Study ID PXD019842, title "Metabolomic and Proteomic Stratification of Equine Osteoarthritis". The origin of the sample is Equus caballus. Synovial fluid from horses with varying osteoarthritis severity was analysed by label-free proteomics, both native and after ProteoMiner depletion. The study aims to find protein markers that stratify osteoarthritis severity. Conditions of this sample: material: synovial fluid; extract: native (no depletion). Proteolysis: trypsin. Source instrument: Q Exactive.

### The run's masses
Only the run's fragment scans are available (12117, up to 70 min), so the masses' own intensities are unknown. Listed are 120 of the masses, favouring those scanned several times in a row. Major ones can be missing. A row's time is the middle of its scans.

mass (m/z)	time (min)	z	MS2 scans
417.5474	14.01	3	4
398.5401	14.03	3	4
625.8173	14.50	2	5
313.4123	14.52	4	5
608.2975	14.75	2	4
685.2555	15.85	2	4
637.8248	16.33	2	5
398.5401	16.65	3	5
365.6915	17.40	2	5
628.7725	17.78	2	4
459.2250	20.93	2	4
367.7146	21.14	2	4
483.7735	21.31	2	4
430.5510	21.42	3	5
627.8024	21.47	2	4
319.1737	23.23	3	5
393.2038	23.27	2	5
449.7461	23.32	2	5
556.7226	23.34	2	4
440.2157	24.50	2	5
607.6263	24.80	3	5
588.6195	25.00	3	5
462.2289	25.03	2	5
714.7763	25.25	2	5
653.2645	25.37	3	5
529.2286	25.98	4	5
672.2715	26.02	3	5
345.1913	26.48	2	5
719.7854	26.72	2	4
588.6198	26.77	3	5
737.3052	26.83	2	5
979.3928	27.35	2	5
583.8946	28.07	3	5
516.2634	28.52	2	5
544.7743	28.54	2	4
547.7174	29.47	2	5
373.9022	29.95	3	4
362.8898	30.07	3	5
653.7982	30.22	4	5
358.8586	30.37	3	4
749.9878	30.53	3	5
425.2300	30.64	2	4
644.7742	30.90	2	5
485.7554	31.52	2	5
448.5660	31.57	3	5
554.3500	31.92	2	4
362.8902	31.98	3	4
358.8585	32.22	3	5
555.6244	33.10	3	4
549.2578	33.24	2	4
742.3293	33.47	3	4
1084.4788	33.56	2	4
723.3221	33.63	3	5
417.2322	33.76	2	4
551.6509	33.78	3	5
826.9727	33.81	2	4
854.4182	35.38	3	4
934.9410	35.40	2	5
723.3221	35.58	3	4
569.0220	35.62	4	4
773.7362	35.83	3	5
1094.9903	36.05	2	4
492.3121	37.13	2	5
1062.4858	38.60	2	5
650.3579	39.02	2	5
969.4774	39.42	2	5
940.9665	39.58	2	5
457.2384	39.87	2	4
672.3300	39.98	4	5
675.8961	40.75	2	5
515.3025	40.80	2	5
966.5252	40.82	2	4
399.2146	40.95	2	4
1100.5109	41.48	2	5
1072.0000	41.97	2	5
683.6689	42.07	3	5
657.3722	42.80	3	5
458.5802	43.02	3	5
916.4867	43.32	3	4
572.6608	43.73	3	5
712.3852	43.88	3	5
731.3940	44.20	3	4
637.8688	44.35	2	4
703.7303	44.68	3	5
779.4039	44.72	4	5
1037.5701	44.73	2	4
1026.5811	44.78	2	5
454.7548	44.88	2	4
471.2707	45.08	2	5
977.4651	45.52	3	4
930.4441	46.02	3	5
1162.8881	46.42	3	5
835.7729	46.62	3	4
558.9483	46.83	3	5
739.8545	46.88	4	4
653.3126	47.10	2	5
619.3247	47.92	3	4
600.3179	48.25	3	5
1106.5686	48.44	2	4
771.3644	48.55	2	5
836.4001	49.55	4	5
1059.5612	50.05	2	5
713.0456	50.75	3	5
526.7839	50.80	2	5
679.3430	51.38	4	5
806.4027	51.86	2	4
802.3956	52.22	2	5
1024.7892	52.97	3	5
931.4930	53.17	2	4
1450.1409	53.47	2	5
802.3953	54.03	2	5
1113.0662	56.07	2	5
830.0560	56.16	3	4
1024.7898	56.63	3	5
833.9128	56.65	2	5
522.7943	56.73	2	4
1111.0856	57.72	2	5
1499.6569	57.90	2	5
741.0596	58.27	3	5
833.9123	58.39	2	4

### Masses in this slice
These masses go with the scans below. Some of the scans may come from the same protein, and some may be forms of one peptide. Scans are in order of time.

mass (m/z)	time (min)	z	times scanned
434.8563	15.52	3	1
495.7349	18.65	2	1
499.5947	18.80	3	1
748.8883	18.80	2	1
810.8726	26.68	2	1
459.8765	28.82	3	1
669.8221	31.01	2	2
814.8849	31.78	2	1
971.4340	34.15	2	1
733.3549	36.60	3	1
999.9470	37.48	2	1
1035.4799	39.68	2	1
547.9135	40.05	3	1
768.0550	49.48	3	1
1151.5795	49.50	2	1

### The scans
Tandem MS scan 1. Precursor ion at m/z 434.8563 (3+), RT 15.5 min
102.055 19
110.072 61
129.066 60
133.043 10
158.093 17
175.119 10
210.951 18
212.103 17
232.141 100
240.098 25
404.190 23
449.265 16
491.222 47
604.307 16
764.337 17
Best candidate: EQGSHC[+57.0215]ISGN[+0.9840]GR
Certainty: 0.99
Source protein: Alpha-2-macroglobulin (A2M, F6RI47)
Peak labels: 175.119: y(1), 232.141: y(2), 404.190: y(4), 491.222: y(5), 604.307: y(6), 764.337: y(7), 158.093: y(1)-NH3, 240.098: b(2)-H2O, 102.055: a(1), 110.072: Imm-H, 133.043: Imm-C(cam)

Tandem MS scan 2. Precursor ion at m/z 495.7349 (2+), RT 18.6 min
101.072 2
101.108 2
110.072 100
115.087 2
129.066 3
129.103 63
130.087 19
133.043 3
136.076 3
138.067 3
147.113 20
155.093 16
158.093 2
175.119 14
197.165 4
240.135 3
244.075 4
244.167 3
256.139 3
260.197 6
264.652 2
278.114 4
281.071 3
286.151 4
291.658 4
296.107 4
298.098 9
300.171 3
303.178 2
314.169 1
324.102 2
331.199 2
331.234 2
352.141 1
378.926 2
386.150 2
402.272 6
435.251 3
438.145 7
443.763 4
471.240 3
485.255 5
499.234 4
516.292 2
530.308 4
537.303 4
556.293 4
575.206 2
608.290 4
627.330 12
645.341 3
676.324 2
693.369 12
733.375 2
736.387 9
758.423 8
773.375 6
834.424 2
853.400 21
Best candidate: HC[+57.0215]YNIQR
Certainty: 0.99
Source protein: Complement factor properdin (CFP, F6SP74)
Peak labels: 175.119: y(1), 303.178: y(2), 530.308: y(4), 693.369: y(5), 853.400: y(6), 298.098: b(2), 575.206: b(4), 158.093: y(1)-NH3, 286.151: y(2)-NH3, 438.145: C[+57.0215]YN internal, 101.072: Imm-Q, 110.072: Imm-H, 133.043: Imm-C(cam), 136.076: Imm-Y

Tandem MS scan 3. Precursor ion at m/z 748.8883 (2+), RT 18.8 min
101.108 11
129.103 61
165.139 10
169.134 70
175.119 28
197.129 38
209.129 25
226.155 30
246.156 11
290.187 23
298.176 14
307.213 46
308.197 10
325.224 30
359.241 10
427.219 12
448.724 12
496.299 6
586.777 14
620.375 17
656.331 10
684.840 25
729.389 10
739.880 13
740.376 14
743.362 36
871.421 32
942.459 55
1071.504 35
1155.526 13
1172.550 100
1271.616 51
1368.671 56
Best candidate: KPVTEAQSC[+57.0215]HLAR
Certainty: 0.99
Source protein: Transferrin (TF, F6PKE1)
Peak labels: 175.119: y(1), 246.156: y(2), 359.241: y(3), 496.299: y(4), 656.331: y(5), 743.362: y(6), 871.421: y(7), 942.459: y(8), 1071.504: y(9), 1172.550: y(10), 586.777: y(10)^2, 1271.616: y(11), 1368.671: y(12), 684.840: y(12)^2, 226.155: b(2), 325.224: b(3), 1155.526: y(10)-NH3, 209.129: b(2)-NH3, 307.213: b(3)-H2O, 308.197: b(3)-NH3, 101.108: a(1), 739.880: p-H2O^2, 740.376: p-NH3^2, 169.134: PV-CO internal, 197.129: PV internal, 298.176: PVT internal, 427.219: PVTE internal

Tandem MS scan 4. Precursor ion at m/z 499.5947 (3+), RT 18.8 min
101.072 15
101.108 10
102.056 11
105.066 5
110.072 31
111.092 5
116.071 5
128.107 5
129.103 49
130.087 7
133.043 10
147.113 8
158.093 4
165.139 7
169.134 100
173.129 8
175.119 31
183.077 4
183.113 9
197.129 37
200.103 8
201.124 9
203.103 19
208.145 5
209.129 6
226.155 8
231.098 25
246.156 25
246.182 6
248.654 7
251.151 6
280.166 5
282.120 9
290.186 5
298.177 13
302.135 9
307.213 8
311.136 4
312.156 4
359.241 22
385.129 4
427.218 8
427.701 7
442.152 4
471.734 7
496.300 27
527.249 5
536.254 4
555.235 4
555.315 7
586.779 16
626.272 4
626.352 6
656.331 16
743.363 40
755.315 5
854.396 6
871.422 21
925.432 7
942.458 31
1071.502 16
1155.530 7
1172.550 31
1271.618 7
The same neutral mass as scan 3, at another charge and at about the same time. Shared peaks include scan 3's y(5), y(6), y(7), y(8), y(9), y(10), y(10)^2 and y(11).
Best candidate: KPVTEAQSC[+57.0215]HLAR
Certainty: 0.99
Source protein: Transferrin (TF, F6PKE1)
Peak labels: 175.119: y(1), 246.156: y(2), 359.241: y(3), 496.300: y(4), 248.654: y(4)^2, 656.331: y(5), 743.363: y(6), 871.422: y(7), 942.458: y(8), 471.734: y(8)^2, 1071.502: y(9), 536.254: y(9)^2, 1172.550: y(10), 586.779: y(10)^2, 1271.618: y(11), 226.155: b(2), 555.315: b(5), 626.352: b(6), 158.093: y(1)-NH3, 854.396: y(7)-NH3, 427.701: y(7)-NH3^2, 925.432: y(8)-NH3, 527.249: y(9)-H2O^2, 1155.530: y(10)-NH3, 208.145: b(2)-H2O, 209.129: b(2)-NH3, 105.066: b(2)-NH3^2, 307.213: b(3)-H2O, 101.108: a(1), 169.134: PV-CO internal, 173.129: VT-CO internal, 183.113: VT-H2O internal, 197.129: PV internal, 200.103: AQ internal, 201.124: VT internal, 203.103: TE-CO internal, 231.098: TE internal, 251.151: HL internal, 280.166: PVT-H2O internal, 298.177: PVT internal, 302.135: TEA internal, 385.129: SC[+57.0215]H internal, 427.218: PVTE internal, 101.072: Imm-Q, 102.056: Imm-E, 110.072: Imm-H, 133.043: Imm-C(cam)

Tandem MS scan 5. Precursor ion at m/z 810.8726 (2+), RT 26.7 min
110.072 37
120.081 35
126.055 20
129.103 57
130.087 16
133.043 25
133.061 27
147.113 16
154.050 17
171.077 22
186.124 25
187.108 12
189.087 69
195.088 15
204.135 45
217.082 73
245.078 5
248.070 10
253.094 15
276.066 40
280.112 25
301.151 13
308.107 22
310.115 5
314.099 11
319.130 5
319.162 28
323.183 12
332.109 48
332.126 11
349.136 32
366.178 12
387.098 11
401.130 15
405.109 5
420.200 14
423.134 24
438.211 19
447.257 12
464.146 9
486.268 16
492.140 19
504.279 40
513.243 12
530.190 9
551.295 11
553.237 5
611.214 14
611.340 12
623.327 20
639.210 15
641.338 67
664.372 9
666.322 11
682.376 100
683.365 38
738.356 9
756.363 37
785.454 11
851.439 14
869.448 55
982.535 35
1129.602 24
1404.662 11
Best candidate: SEDC[+57.0215]FILDHGKDGK
Certainty: 0.99
Source protein: Gelsolin (GSN, Q28372)
Peak labels: 147.113: y(1), 204.135: y(2), 319.162: y(3), 447.257: y(4), 504.279: y(5), 641.338: y(6), 756.363: y(7), 869.448: y(8), 982.535: y(9), 1129.602: y(10), 1404.662: y(12), 217.082: b(2), 332.109: b(3), 492.140: b(4), 639.210: b(5), 129.103: y(1)-H2O, 130.087: y(1)-NH3, 186.124: y(2)-H2O, 187.108: y(2)-NH3, 301.151: y(3)-H2O, 486.268: y(5)-H2O, 623.327: y(6)-H2O, 738.356: y(7)-H2O, 851.439: y(8)-H2O, 314.099: b(3)-H2O, 189.087: a(2), 464.146: a(4), 611.214: a(5), 195.088: HG internal, 245.078: ED internal, 248.070: DC[+57.0215]-CO internal, 253.094: DH internal, 276.066: DC[+57.0215] internal, 280.112: C[+57.0215]F-CO internal, 308.107: C[+57.0215]F internal, 310.115: DHG internal, 323.183: HGK internal, 366.178: LDH internal, 387.098: EDC[+57.0215]-H2O internal, 405.109: EDC[+57.0215] internal, 423.134: DC[+57.0215]F internal, 438.211: DHGK internal, 110.072: Imm-H, 120.081: Imm-F, 133.043: Imm-C(cam)

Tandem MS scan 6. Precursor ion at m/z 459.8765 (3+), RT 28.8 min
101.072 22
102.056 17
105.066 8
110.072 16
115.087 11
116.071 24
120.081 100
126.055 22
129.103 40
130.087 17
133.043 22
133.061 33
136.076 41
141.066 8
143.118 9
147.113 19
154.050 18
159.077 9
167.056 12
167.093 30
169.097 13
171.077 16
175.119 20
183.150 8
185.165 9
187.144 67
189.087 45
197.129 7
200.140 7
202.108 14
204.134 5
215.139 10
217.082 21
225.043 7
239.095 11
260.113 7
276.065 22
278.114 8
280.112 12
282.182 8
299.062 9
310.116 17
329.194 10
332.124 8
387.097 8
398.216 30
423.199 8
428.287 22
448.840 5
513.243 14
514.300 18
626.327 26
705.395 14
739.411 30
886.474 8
Compared with scan 5, the neutral mass is about 243.12 Da lighter. Shared peaks include that scan's b(2), y(1) and y(2). Shifted by that mass: scan 5's y(6) to 398.216 (y(3) here), y(7) to 513.243 (y(4) here), y(8) to 626.327 (y(5) here), y(9) to 739.411 (y(6) here), y(10) to 886.474 (y(7) here).
Best candidate: SEDC[+57.0215]FILDH[+57.0215]GK
Certainty: 0.75
Source protein: Gelsolin (GSN, Q28372), if the peptide is right
Peak labels: 147.113: y(1), 204.134: y(2), 398.216: y(3), 513.243: y(4), 626.327: y(5), 739.411: y(6), 886.474: y(7), 217.082: b(2), 129.103: y(1)-H2O, 130.087: y(1)-NH3, 189.087: a(2), 423.199: LDH[+57.0215] internal, 102.056: Imm-E, 110.072: Imm-H, 120.081: Imm-F, 133.043: Imm-C(cam)

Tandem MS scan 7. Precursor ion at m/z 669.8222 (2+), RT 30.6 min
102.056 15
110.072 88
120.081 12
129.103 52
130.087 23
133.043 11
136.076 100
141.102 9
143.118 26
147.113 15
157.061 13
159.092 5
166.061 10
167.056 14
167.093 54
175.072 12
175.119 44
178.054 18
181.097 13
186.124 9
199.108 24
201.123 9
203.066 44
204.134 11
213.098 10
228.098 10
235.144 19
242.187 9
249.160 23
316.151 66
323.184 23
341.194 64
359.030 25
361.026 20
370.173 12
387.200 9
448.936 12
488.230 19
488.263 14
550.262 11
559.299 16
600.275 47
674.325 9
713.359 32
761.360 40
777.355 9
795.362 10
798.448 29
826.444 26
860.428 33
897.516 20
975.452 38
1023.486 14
Best candidate: SDLYVSDAFH[+57.0215]K
Certainty: 0.75
Source protein: Antithrombin-III (SERPINC1, A0A9L0S3J2), if the peptide is right
Peak labels: 147.113: y(1), 341.194: y(2), 488.263: y(3), 559.299: y(4), 674.325: y(5), 761.360: y(6), 860.428: y(7), 1023.486: y(8), 203.066: b(2), 316.151: b(3), 129.103: y(1)-H2O, 130.087: y(1)-NH3, 323.184: y(2)-H2O, 175.072: a(2), 110.072: Imm-H, 120.081: Imm-F, 136.076: Imm-Y

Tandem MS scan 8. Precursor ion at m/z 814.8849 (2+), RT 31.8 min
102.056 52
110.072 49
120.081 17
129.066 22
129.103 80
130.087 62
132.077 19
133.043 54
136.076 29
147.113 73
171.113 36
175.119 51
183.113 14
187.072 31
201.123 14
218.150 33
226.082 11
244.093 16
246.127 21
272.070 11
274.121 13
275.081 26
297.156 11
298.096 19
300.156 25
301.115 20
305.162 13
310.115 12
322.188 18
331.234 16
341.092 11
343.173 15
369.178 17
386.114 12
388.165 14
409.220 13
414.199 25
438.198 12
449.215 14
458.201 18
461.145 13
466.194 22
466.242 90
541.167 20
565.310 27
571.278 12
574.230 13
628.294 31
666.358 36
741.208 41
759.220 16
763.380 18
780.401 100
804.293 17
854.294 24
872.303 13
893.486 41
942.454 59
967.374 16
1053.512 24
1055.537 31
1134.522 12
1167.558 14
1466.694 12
Best candidate: no reliable match

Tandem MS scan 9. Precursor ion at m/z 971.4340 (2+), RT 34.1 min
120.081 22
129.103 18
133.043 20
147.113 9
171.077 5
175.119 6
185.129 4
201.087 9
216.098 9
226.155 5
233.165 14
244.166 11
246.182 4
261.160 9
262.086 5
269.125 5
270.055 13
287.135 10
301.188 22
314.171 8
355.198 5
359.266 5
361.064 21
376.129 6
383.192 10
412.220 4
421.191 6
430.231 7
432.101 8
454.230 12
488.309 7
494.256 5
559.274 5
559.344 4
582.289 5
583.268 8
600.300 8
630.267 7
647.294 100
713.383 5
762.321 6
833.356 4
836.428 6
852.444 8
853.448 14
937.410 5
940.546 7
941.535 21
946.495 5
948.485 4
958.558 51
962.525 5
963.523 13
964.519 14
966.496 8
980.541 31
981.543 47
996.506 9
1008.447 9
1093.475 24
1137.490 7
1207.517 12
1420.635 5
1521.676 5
Best candidate: FLC[+57.0215]TGGVNPYADPNTC[+57.0215]R
Certainty: 0.99
Source protein: Complement factor B (CFB, A0A3Q2IDD2)
Peak labels: 175.119: y(1), 647.294: y(5), 762.321: y(6), 833.356: y(7), 1093.475: y(9), 1207.517: y(10), 1420.635: y(13), 1521.676: y(14), 261.160: b(2), 421.191: b(3), 630.267: y(5)-NH3, 233.165: a(2), 216.098: TGG internal, 376.129: NTC[+57.0215] internal, 120.081: Imm-F, 133.043: Imm-C(cam)

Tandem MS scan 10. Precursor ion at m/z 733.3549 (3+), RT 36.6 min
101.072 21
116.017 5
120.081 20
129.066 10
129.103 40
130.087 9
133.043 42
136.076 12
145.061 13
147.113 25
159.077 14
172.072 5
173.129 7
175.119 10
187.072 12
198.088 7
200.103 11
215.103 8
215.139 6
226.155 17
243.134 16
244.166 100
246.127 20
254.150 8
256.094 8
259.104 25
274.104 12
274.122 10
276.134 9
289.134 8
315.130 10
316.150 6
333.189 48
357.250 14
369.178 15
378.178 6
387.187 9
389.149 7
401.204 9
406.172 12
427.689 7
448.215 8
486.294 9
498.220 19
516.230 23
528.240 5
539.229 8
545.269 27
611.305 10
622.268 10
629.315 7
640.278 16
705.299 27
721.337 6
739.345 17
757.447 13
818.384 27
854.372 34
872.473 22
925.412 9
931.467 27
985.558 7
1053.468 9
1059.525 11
Best candidate: KC[+57.0215]SYTVDAQC[+57.0215]IDGTIEIPK
Certainty: 0.99
Source protein: Beta-2-glycoprotein 1 (APOH, F6Z041)
Peak labels: 147.113: y(1), 244.166: y(2), 357.250: y(3), 486.294: y(4), 757.447: y(7), 872.473: y(8), 985.558: y(9), 289.134: b(2), 539.229: b(4), 640.278: b(5), 739.345: b(6), 854.372: b(7), 427.689: b(7)^2, 925.412: b(8), 1053.468: b(9), 129.103: y(1)-H2O, 130.087: y(1)-NH3, 226.155: y(2)-H2O, 622.268: b(5)-H2O, 721.337: b(6)-H2O, 256.094: DGT-H2O internal, 274.104: DGT internal, 315.130: DAQ internal, 316.150: TVD internal, 387.187: TVDA internal, 389.149: C[+57.0215]ID internal, 401.204: GTIE internal, 101.072: Imm-Q, 133.043: Imm-C(cam), 136.076: Imm-Y
Looks chimeric with: SGNFQLLC[+57.0215]PDGTR (2+, m/z 732.85): 145.061: b(2), 175.119: y(1), 259.104: b(3), 333.189: y(3), 406.172: b(4), 448.215: y(4), 545.269: y(5), 705.299: y(6), 818.384: y(7), 931.467: y(8), 1059.525: y(9)

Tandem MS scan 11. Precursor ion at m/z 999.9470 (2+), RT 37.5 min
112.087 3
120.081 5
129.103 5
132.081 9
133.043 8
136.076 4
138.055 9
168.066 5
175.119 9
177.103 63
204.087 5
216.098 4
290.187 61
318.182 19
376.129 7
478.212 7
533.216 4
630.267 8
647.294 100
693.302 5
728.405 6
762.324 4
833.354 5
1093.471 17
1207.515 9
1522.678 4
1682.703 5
Compared with scan 9, this peptide measures about 57.03 Da heavier. The peaks in common include scan 9's y(1), y(5), y(6), y(7), y(9) and y(10). Shifted by that mass: scan 9's b(2) to 318.182, b(3) to 478.212.
Best candidate: [+57.0215]-FLC[+57.0215]TGGVNPYADPNTC[+57.0215]R
Certainty: 0.75
Source protein: Complement factor B (CFB, A0A3Q2IDD2), if the peptide is right
Peak labels: 175.119: y(1), 647.294: y(5), 762.324: y(6), 833.354: y(7), 1093.471: y(9), 1207.515: y(10), 318.182: b(2), 478.212: b(3), 693.302: b(6), 533.216: y(4)-NH3, 630.267: y(5)-NH3, 177.103: a(1), 290.187: a(2), 216.098: NT internal, 376.129: NTC[+57.0215] internal, 112.087: Imm-R-NH3, 120.081: Imm-F, 133.043: Imm-C(cam), 136.076: Imm-Y

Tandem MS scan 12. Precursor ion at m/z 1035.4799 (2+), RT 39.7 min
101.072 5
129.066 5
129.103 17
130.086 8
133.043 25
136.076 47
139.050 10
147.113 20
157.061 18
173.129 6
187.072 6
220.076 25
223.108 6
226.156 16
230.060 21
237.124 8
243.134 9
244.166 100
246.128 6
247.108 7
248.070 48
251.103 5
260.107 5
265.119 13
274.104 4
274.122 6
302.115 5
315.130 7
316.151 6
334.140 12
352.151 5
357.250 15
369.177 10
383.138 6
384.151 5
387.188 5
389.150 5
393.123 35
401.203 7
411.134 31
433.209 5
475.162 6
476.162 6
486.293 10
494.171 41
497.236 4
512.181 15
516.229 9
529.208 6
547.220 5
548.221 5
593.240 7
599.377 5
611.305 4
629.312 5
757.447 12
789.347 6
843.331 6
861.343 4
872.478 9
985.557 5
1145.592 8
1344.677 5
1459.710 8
Compared with scan 10, this peptide measures about 128.10 Da lighter. Recurring here: scan 10's y(1), y(2), y(3), y(4), y(7), y(8) and y(9). Shifted by that mass: scan 10's b(4) to 411.134 (b(3) here), b(5) to 512.181 (b(4) here).
Best candidate: C[+57.0215]SYTVDAQC[+57.0215]IDGTIEIPK
Certainty: 0.99
Source protein: Beta-2-glycoprotein 1 (APOH, F6Z041)
Peak labels: 147.113: y(1), 244.166: y(2), 357.250: y(3), 486.293: y(4), 599.377: y(5), 757.447: y(7), 872.478: y(8), 985.557: y(9), 1145.592: y(10), 1344.677: y(12), 1459.710: y(13), 248.070: b(2), 411.134: b(3), 512.181: b(4), 129.103: y(1)-H2O, 130.086: y(1)-NH3, 226.156: y(2)-H2O, 230.060: b(2)-H2O, 393.123: b(3)-H2O, 494.171: b(4)-H2O, 593.240: b(5)-H2O, 133.043: a(1), 220.076: a(2), 383.138: a(3), 187.072: DA internal, 223.108: SY-CO internal, 237.124: YT-CO internal, 243.134: IE internal, 246.128: C[+57.0215]I-CO internal, 247.108: YT-H2O internal, 251.103: SY internal, 265.119: YT internal, 274.104: DGT internal, 274.122: C[+57.0215]I internal, 315.130: DAQ internal, 316.151: TVD internal, 334.140: SYT-H2O internal, 352.151: SYT internal, 387.188: TVDA internal, 389.150: C[+57.0215]ID internal, 401.203: GTIE internal, 475.162: DAQC[+57.0215] internal, 101.072: Imm-Q, 136.076: Imm-Y

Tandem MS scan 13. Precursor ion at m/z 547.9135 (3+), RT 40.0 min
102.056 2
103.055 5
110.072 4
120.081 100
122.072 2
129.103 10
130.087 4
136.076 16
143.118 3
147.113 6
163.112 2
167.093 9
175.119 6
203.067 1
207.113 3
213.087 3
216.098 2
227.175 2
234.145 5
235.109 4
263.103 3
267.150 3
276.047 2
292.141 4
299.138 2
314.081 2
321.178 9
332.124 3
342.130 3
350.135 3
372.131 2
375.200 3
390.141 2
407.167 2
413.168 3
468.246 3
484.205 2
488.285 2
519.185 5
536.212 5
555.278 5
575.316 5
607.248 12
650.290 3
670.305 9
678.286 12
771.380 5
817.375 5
Best candidate: [+57.0215]-HPDEAAFFDSFSSK
Certainty: 0.55
Other contenders: H[+57.0215]PDEAAFFDSFSSK (0.20)
Source protein: Fibrinogen alpha chain (FGA, A0A3Q2HTG2), if the peptide is right
Peak labels for the first candidate: 147.113: y(1), 234.145: y(2), 321.178: y(3), 468.246: y(4), 555.278: y(5), 670.305: y(6), 817.375: y(7), 292.141: b(2), 407.167: b(3), 536.212: b(4), 607.248: b(5), 678.286: b(6), 129.103: y(1)-H2O, 130.087: y(1)-NH3, 167.093: a(1), 650.290: a(6), 203.067: DS internal, 207.113: SF-CO internal, 213.087: PD internal, 235.109: SF internal, 263.103: FD internal, 332.124: FDS-H2O internal, 342.130: PDE internal, 350.135: FDS internal, 413.168: PDEA internal, 484.205: PDEAA internal, 102.056: Imm-E, 110.072: Imm-H, 120.081: Imm-F

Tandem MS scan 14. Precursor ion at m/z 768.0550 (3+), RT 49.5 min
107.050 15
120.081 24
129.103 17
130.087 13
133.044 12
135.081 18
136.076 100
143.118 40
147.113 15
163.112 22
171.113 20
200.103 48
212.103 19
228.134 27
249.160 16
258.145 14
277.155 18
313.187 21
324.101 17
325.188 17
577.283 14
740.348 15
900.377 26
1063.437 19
Best candidate: GLGLYLIQGPNLYC[+57.0215]YSDVEK
Certainty: 0.90
Source protein: Hemopexin (HPX, F6X1I8)
Peak labels: 147.113: y(1), 577.283: y(5), 740.348: y(6), 900.377: y(7), 1063.437: y(8), 171.113: b(2), 228.134: b(3), 129.103: y(1)-H2O, 130.087: y(1)-NH3, 258.145: y(2)-H2O, 143.118: a(2), 212.103: PN internal, 249.160: LY-CO internal, 277.155: LY internal, 324.101: YC[+57.0215] internal, 325.188: PNL internal, 133.044: Imm-C(cam), 136.076: Imm-Y

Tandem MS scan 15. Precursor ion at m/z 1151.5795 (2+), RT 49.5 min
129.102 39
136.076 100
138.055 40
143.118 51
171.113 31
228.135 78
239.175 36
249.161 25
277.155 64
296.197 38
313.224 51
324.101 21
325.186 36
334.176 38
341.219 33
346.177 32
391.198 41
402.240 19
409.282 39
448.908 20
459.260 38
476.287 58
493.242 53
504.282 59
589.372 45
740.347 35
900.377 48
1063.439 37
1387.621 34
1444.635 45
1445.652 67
The same neutral mass as scan 14, at another charge and at about the same time. The peaks in common include scan 14's b(2), b(3), y(6), y(7) and y(8).
Best candidate: GLGLYLIQGPNLYC[+57.0215]YSDVEK
Certainty: 0.90
Source protein: Hemopexin (HPX, F6X1I8)
Peak labels: 740.347: y(6), 900.377: y(7), 1063.439: y(8), 1387.621: y(11), 1444.635: y(12), 171.113: b(2), 228.135: b(3), 341.219: b(4), 504.282: b(5), 129.102: y(1)-H2O, 143.118: a(2), 313.224: a(4), 476.287: a(5), 249.161: LY-CO internal, 277.155: LY internal, 324.101: YC[+57.0215] internal, 325.186: PNL internal, 334.176: GLY internal, 391.198: NLY internal, 136.076: Imm-Y

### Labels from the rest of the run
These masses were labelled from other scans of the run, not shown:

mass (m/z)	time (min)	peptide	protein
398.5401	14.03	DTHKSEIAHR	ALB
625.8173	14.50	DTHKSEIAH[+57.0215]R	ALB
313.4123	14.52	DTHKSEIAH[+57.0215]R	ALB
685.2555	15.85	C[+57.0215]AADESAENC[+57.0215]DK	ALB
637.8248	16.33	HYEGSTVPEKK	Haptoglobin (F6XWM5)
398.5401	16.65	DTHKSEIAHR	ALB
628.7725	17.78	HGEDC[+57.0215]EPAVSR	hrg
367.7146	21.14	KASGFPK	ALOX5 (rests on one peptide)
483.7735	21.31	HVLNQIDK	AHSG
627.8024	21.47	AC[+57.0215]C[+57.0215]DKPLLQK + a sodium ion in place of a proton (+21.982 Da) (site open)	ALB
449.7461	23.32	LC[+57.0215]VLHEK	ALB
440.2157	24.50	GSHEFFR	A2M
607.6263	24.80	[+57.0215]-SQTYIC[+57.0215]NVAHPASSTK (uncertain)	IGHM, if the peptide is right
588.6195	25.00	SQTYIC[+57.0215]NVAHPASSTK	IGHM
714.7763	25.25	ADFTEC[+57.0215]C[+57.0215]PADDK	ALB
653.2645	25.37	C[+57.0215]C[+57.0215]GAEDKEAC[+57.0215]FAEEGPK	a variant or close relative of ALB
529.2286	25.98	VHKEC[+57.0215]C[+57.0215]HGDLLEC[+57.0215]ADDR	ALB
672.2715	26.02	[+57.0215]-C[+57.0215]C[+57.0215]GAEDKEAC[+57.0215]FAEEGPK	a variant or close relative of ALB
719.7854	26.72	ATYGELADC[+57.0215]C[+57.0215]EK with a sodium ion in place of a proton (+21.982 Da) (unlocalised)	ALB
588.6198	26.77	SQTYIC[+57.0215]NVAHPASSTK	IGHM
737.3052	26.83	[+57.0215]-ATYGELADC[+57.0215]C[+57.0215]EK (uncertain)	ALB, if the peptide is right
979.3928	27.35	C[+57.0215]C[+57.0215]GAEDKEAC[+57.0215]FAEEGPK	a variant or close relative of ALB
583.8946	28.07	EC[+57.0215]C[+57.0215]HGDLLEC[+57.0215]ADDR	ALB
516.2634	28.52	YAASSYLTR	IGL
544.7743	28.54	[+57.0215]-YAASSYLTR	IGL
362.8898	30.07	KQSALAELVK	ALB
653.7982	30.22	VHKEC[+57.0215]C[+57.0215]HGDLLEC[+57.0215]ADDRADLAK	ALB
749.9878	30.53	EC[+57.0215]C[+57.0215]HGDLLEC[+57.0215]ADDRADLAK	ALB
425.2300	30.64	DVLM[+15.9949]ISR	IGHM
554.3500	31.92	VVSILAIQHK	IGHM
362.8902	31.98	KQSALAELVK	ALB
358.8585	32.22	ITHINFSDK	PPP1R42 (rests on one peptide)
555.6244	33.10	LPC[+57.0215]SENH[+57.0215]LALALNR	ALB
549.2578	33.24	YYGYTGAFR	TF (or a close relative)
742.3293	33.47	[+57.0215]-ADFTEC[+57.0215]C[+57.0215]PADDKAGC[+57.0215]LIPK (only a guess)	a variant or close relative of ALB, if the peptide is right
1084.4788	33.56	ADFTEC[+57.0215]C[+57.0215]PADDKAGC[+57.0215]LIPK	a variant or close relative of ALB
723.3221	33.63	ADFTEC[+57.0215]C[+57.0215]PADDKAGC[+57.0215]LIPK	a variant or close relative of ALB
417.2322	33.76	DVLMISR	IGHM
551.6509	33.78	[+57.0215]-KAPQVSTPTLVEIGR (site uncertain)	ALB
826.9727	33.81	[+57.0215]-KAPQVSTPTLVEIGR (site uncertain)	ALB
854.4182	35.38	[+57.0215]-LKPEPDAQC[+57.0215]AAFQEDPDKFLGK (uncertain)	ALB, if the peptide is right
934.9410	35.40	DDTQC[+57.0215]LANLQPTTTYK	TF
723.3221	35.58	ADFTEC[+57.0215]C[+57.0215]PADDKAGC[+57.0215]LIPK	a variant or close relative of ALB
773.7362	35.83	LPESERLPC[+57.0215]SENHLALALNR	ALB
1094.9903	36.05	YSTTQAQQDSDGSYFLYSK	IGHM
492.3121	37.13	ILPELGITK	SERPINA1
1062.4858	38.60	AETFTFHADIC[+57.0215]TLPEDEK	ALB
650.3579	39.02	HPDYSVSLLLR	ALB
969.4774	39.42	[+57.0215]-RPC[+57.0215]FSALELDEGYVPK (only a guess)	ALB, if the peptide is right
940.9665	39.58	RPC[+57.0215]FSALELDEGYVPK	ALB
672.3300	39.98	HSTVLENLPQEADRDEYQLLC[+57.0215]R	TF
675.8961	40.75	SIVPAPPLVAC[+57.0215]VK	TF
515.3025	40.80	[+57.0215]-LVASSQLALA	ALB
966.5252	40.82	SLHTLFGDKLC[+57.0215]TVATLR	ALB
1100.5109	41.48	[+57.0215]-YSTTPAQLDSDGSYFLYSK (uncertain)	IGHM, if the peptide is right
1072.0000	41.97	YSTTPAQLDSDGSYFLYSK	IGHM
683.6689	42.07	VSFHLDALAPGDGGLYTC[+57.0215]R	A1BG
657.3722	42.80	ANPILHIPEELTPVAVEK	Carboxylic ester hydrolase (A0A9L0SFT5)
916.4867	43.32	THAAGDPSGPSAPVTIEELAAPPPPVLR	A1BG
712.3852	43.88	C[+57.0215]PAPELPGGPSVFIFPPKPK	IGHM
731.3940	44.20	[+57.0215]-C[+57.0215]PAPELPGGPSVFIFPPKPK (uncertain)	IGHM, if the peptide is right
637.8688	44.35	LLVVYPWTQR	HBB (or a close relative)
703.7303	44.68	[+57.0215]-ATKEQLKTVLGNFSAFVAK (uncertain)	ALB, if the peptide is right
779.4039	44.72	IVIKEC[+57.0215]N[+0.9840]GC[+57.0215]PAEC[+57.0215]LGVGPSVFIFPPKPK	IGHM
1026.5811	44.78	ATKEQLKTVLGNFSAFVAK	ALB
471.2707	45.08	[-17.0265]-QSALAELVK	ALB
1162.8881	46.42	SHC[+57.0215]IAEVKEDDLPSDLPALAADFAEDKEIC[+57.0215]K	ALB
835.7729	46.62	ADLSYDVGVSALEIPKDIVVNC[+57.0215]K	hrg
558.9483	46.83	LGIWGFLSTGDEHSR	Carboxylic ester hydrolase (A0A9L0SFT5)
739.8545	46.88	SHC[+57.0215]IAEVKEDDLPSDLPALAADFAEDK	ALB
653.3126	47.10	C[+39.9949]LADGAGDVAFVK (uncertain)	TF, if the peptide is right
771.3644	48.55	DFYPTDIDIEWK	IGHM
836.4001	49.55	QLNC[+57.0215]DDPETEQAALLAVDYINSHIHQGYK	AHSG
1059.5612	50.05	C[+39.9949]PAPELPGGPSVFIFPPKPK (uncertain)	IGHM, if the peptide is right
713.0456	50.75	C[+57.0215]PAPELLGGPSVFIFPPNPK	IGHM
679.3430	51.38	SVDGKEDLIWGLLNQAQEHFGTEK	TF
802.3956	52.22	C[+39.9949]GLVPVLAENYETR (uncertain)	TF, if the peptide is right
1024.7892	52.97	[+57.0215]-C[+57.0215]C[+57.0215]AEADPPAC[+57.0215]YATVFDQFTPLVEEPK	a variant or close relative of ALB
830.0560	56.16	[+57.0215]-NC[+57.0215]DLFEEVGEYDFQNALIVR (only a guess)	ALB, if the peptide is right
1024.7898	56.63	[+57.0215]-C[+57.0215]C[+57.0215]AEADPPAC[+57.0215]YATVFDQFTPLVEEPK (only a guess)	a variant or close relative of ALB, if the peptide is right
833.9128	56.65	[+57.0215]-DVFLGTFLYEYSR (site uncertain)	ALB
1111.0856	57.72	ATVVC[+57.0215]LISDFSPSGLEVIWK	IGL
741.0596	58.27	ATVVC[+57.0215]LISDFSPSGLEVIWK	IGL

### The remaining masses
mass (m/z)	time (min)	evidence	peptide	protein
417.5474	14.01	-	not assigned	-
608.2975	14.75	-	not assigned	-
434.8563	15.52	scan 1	EQGSHC[+57.0215]ISGN[+0.9840]GR	A2M
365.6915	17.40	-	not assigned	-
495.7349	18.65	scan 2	HC[+57.0215]YNIQR	CFP
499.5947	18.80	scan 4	KPVTEAQSC[+57.0215]HLAR	Transferrin (F6PKE1)
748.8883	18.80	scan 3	KPVTEAQSC[+57.0215]HLAR	Transferrin (F6PKE1)
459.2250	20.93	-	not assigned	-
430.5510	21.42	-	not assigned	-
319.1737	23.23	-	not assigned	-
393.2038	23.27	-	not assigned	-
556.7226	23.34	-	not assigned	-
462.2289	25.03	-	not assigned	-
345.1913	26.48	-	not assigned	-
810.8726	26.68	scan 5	SEDC[+57.0215]FILDHGKDGK	GSN
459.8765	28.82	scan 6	SEDC[+57.0215]FILDH[+57.0215]GK (uncertain)	GSN, if the peptide is right
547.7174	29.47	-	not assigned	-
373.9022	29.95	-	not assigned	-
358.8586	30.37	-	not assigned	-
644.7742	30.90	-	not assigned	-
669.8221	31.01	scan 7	SDLYVSDAFH[+57.0215]K (uncertain)	SERPINC1, if the peptide is right
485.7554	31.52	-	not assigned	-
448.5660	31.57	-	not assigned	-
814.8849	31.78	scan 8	not assigned	-
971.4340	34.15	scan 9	FLC[+57.0215]TGGVNPYADPNTC[+57.0215]R	CFB
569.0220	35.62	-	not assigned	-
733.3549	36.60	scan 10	KC[+57.0215]SYTVDAQC[+57.0215]IDGTIEIPK	APOH
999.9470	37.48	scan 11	[+57.0215]-FLC[+57.0215]TGGVNPYADPNTC[+57.0215]R (uncertain)	CFB, if the peptide is right
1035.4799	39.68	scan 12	C[+57.0215]SYTVDAQC[+57.0215]IDGTIEIPK	APOH
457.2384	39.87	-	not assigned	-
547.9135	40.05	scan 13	[+57.0215]-HPDEAAFFDSFSSK (uncertain)	FGA, if the peptide is right
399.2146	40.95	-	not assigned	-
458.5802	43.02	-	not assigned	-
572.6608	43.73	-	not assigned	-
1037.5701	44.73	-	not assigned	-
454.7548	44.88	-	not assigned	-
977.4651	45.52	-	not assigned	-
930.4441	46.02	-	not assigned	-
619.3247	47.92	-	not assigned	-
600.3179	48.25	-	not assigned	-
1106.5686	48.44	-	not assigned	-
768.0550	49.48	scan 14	GLGLYLIQGPNLYC[+57.0215]YSDVEK	HPX
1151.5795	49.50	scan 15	GLGLYLIQGPNLYC[+57.0215]YSDVEK	HPX
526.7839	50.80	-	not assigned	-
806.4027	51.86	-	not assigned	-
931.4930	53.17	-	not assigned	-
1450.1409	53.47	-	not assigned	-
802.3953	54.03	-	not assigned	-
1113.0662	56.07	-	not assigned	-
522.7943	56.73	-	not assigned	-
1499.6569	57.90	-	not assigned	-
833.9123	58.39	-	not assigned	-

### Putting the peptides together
- Scans 10 and 12: 2 peptides of Beta-2-glycoprotein 1 (APOH, F6Z041). These scans cover residues 306-324 of its 345 residues.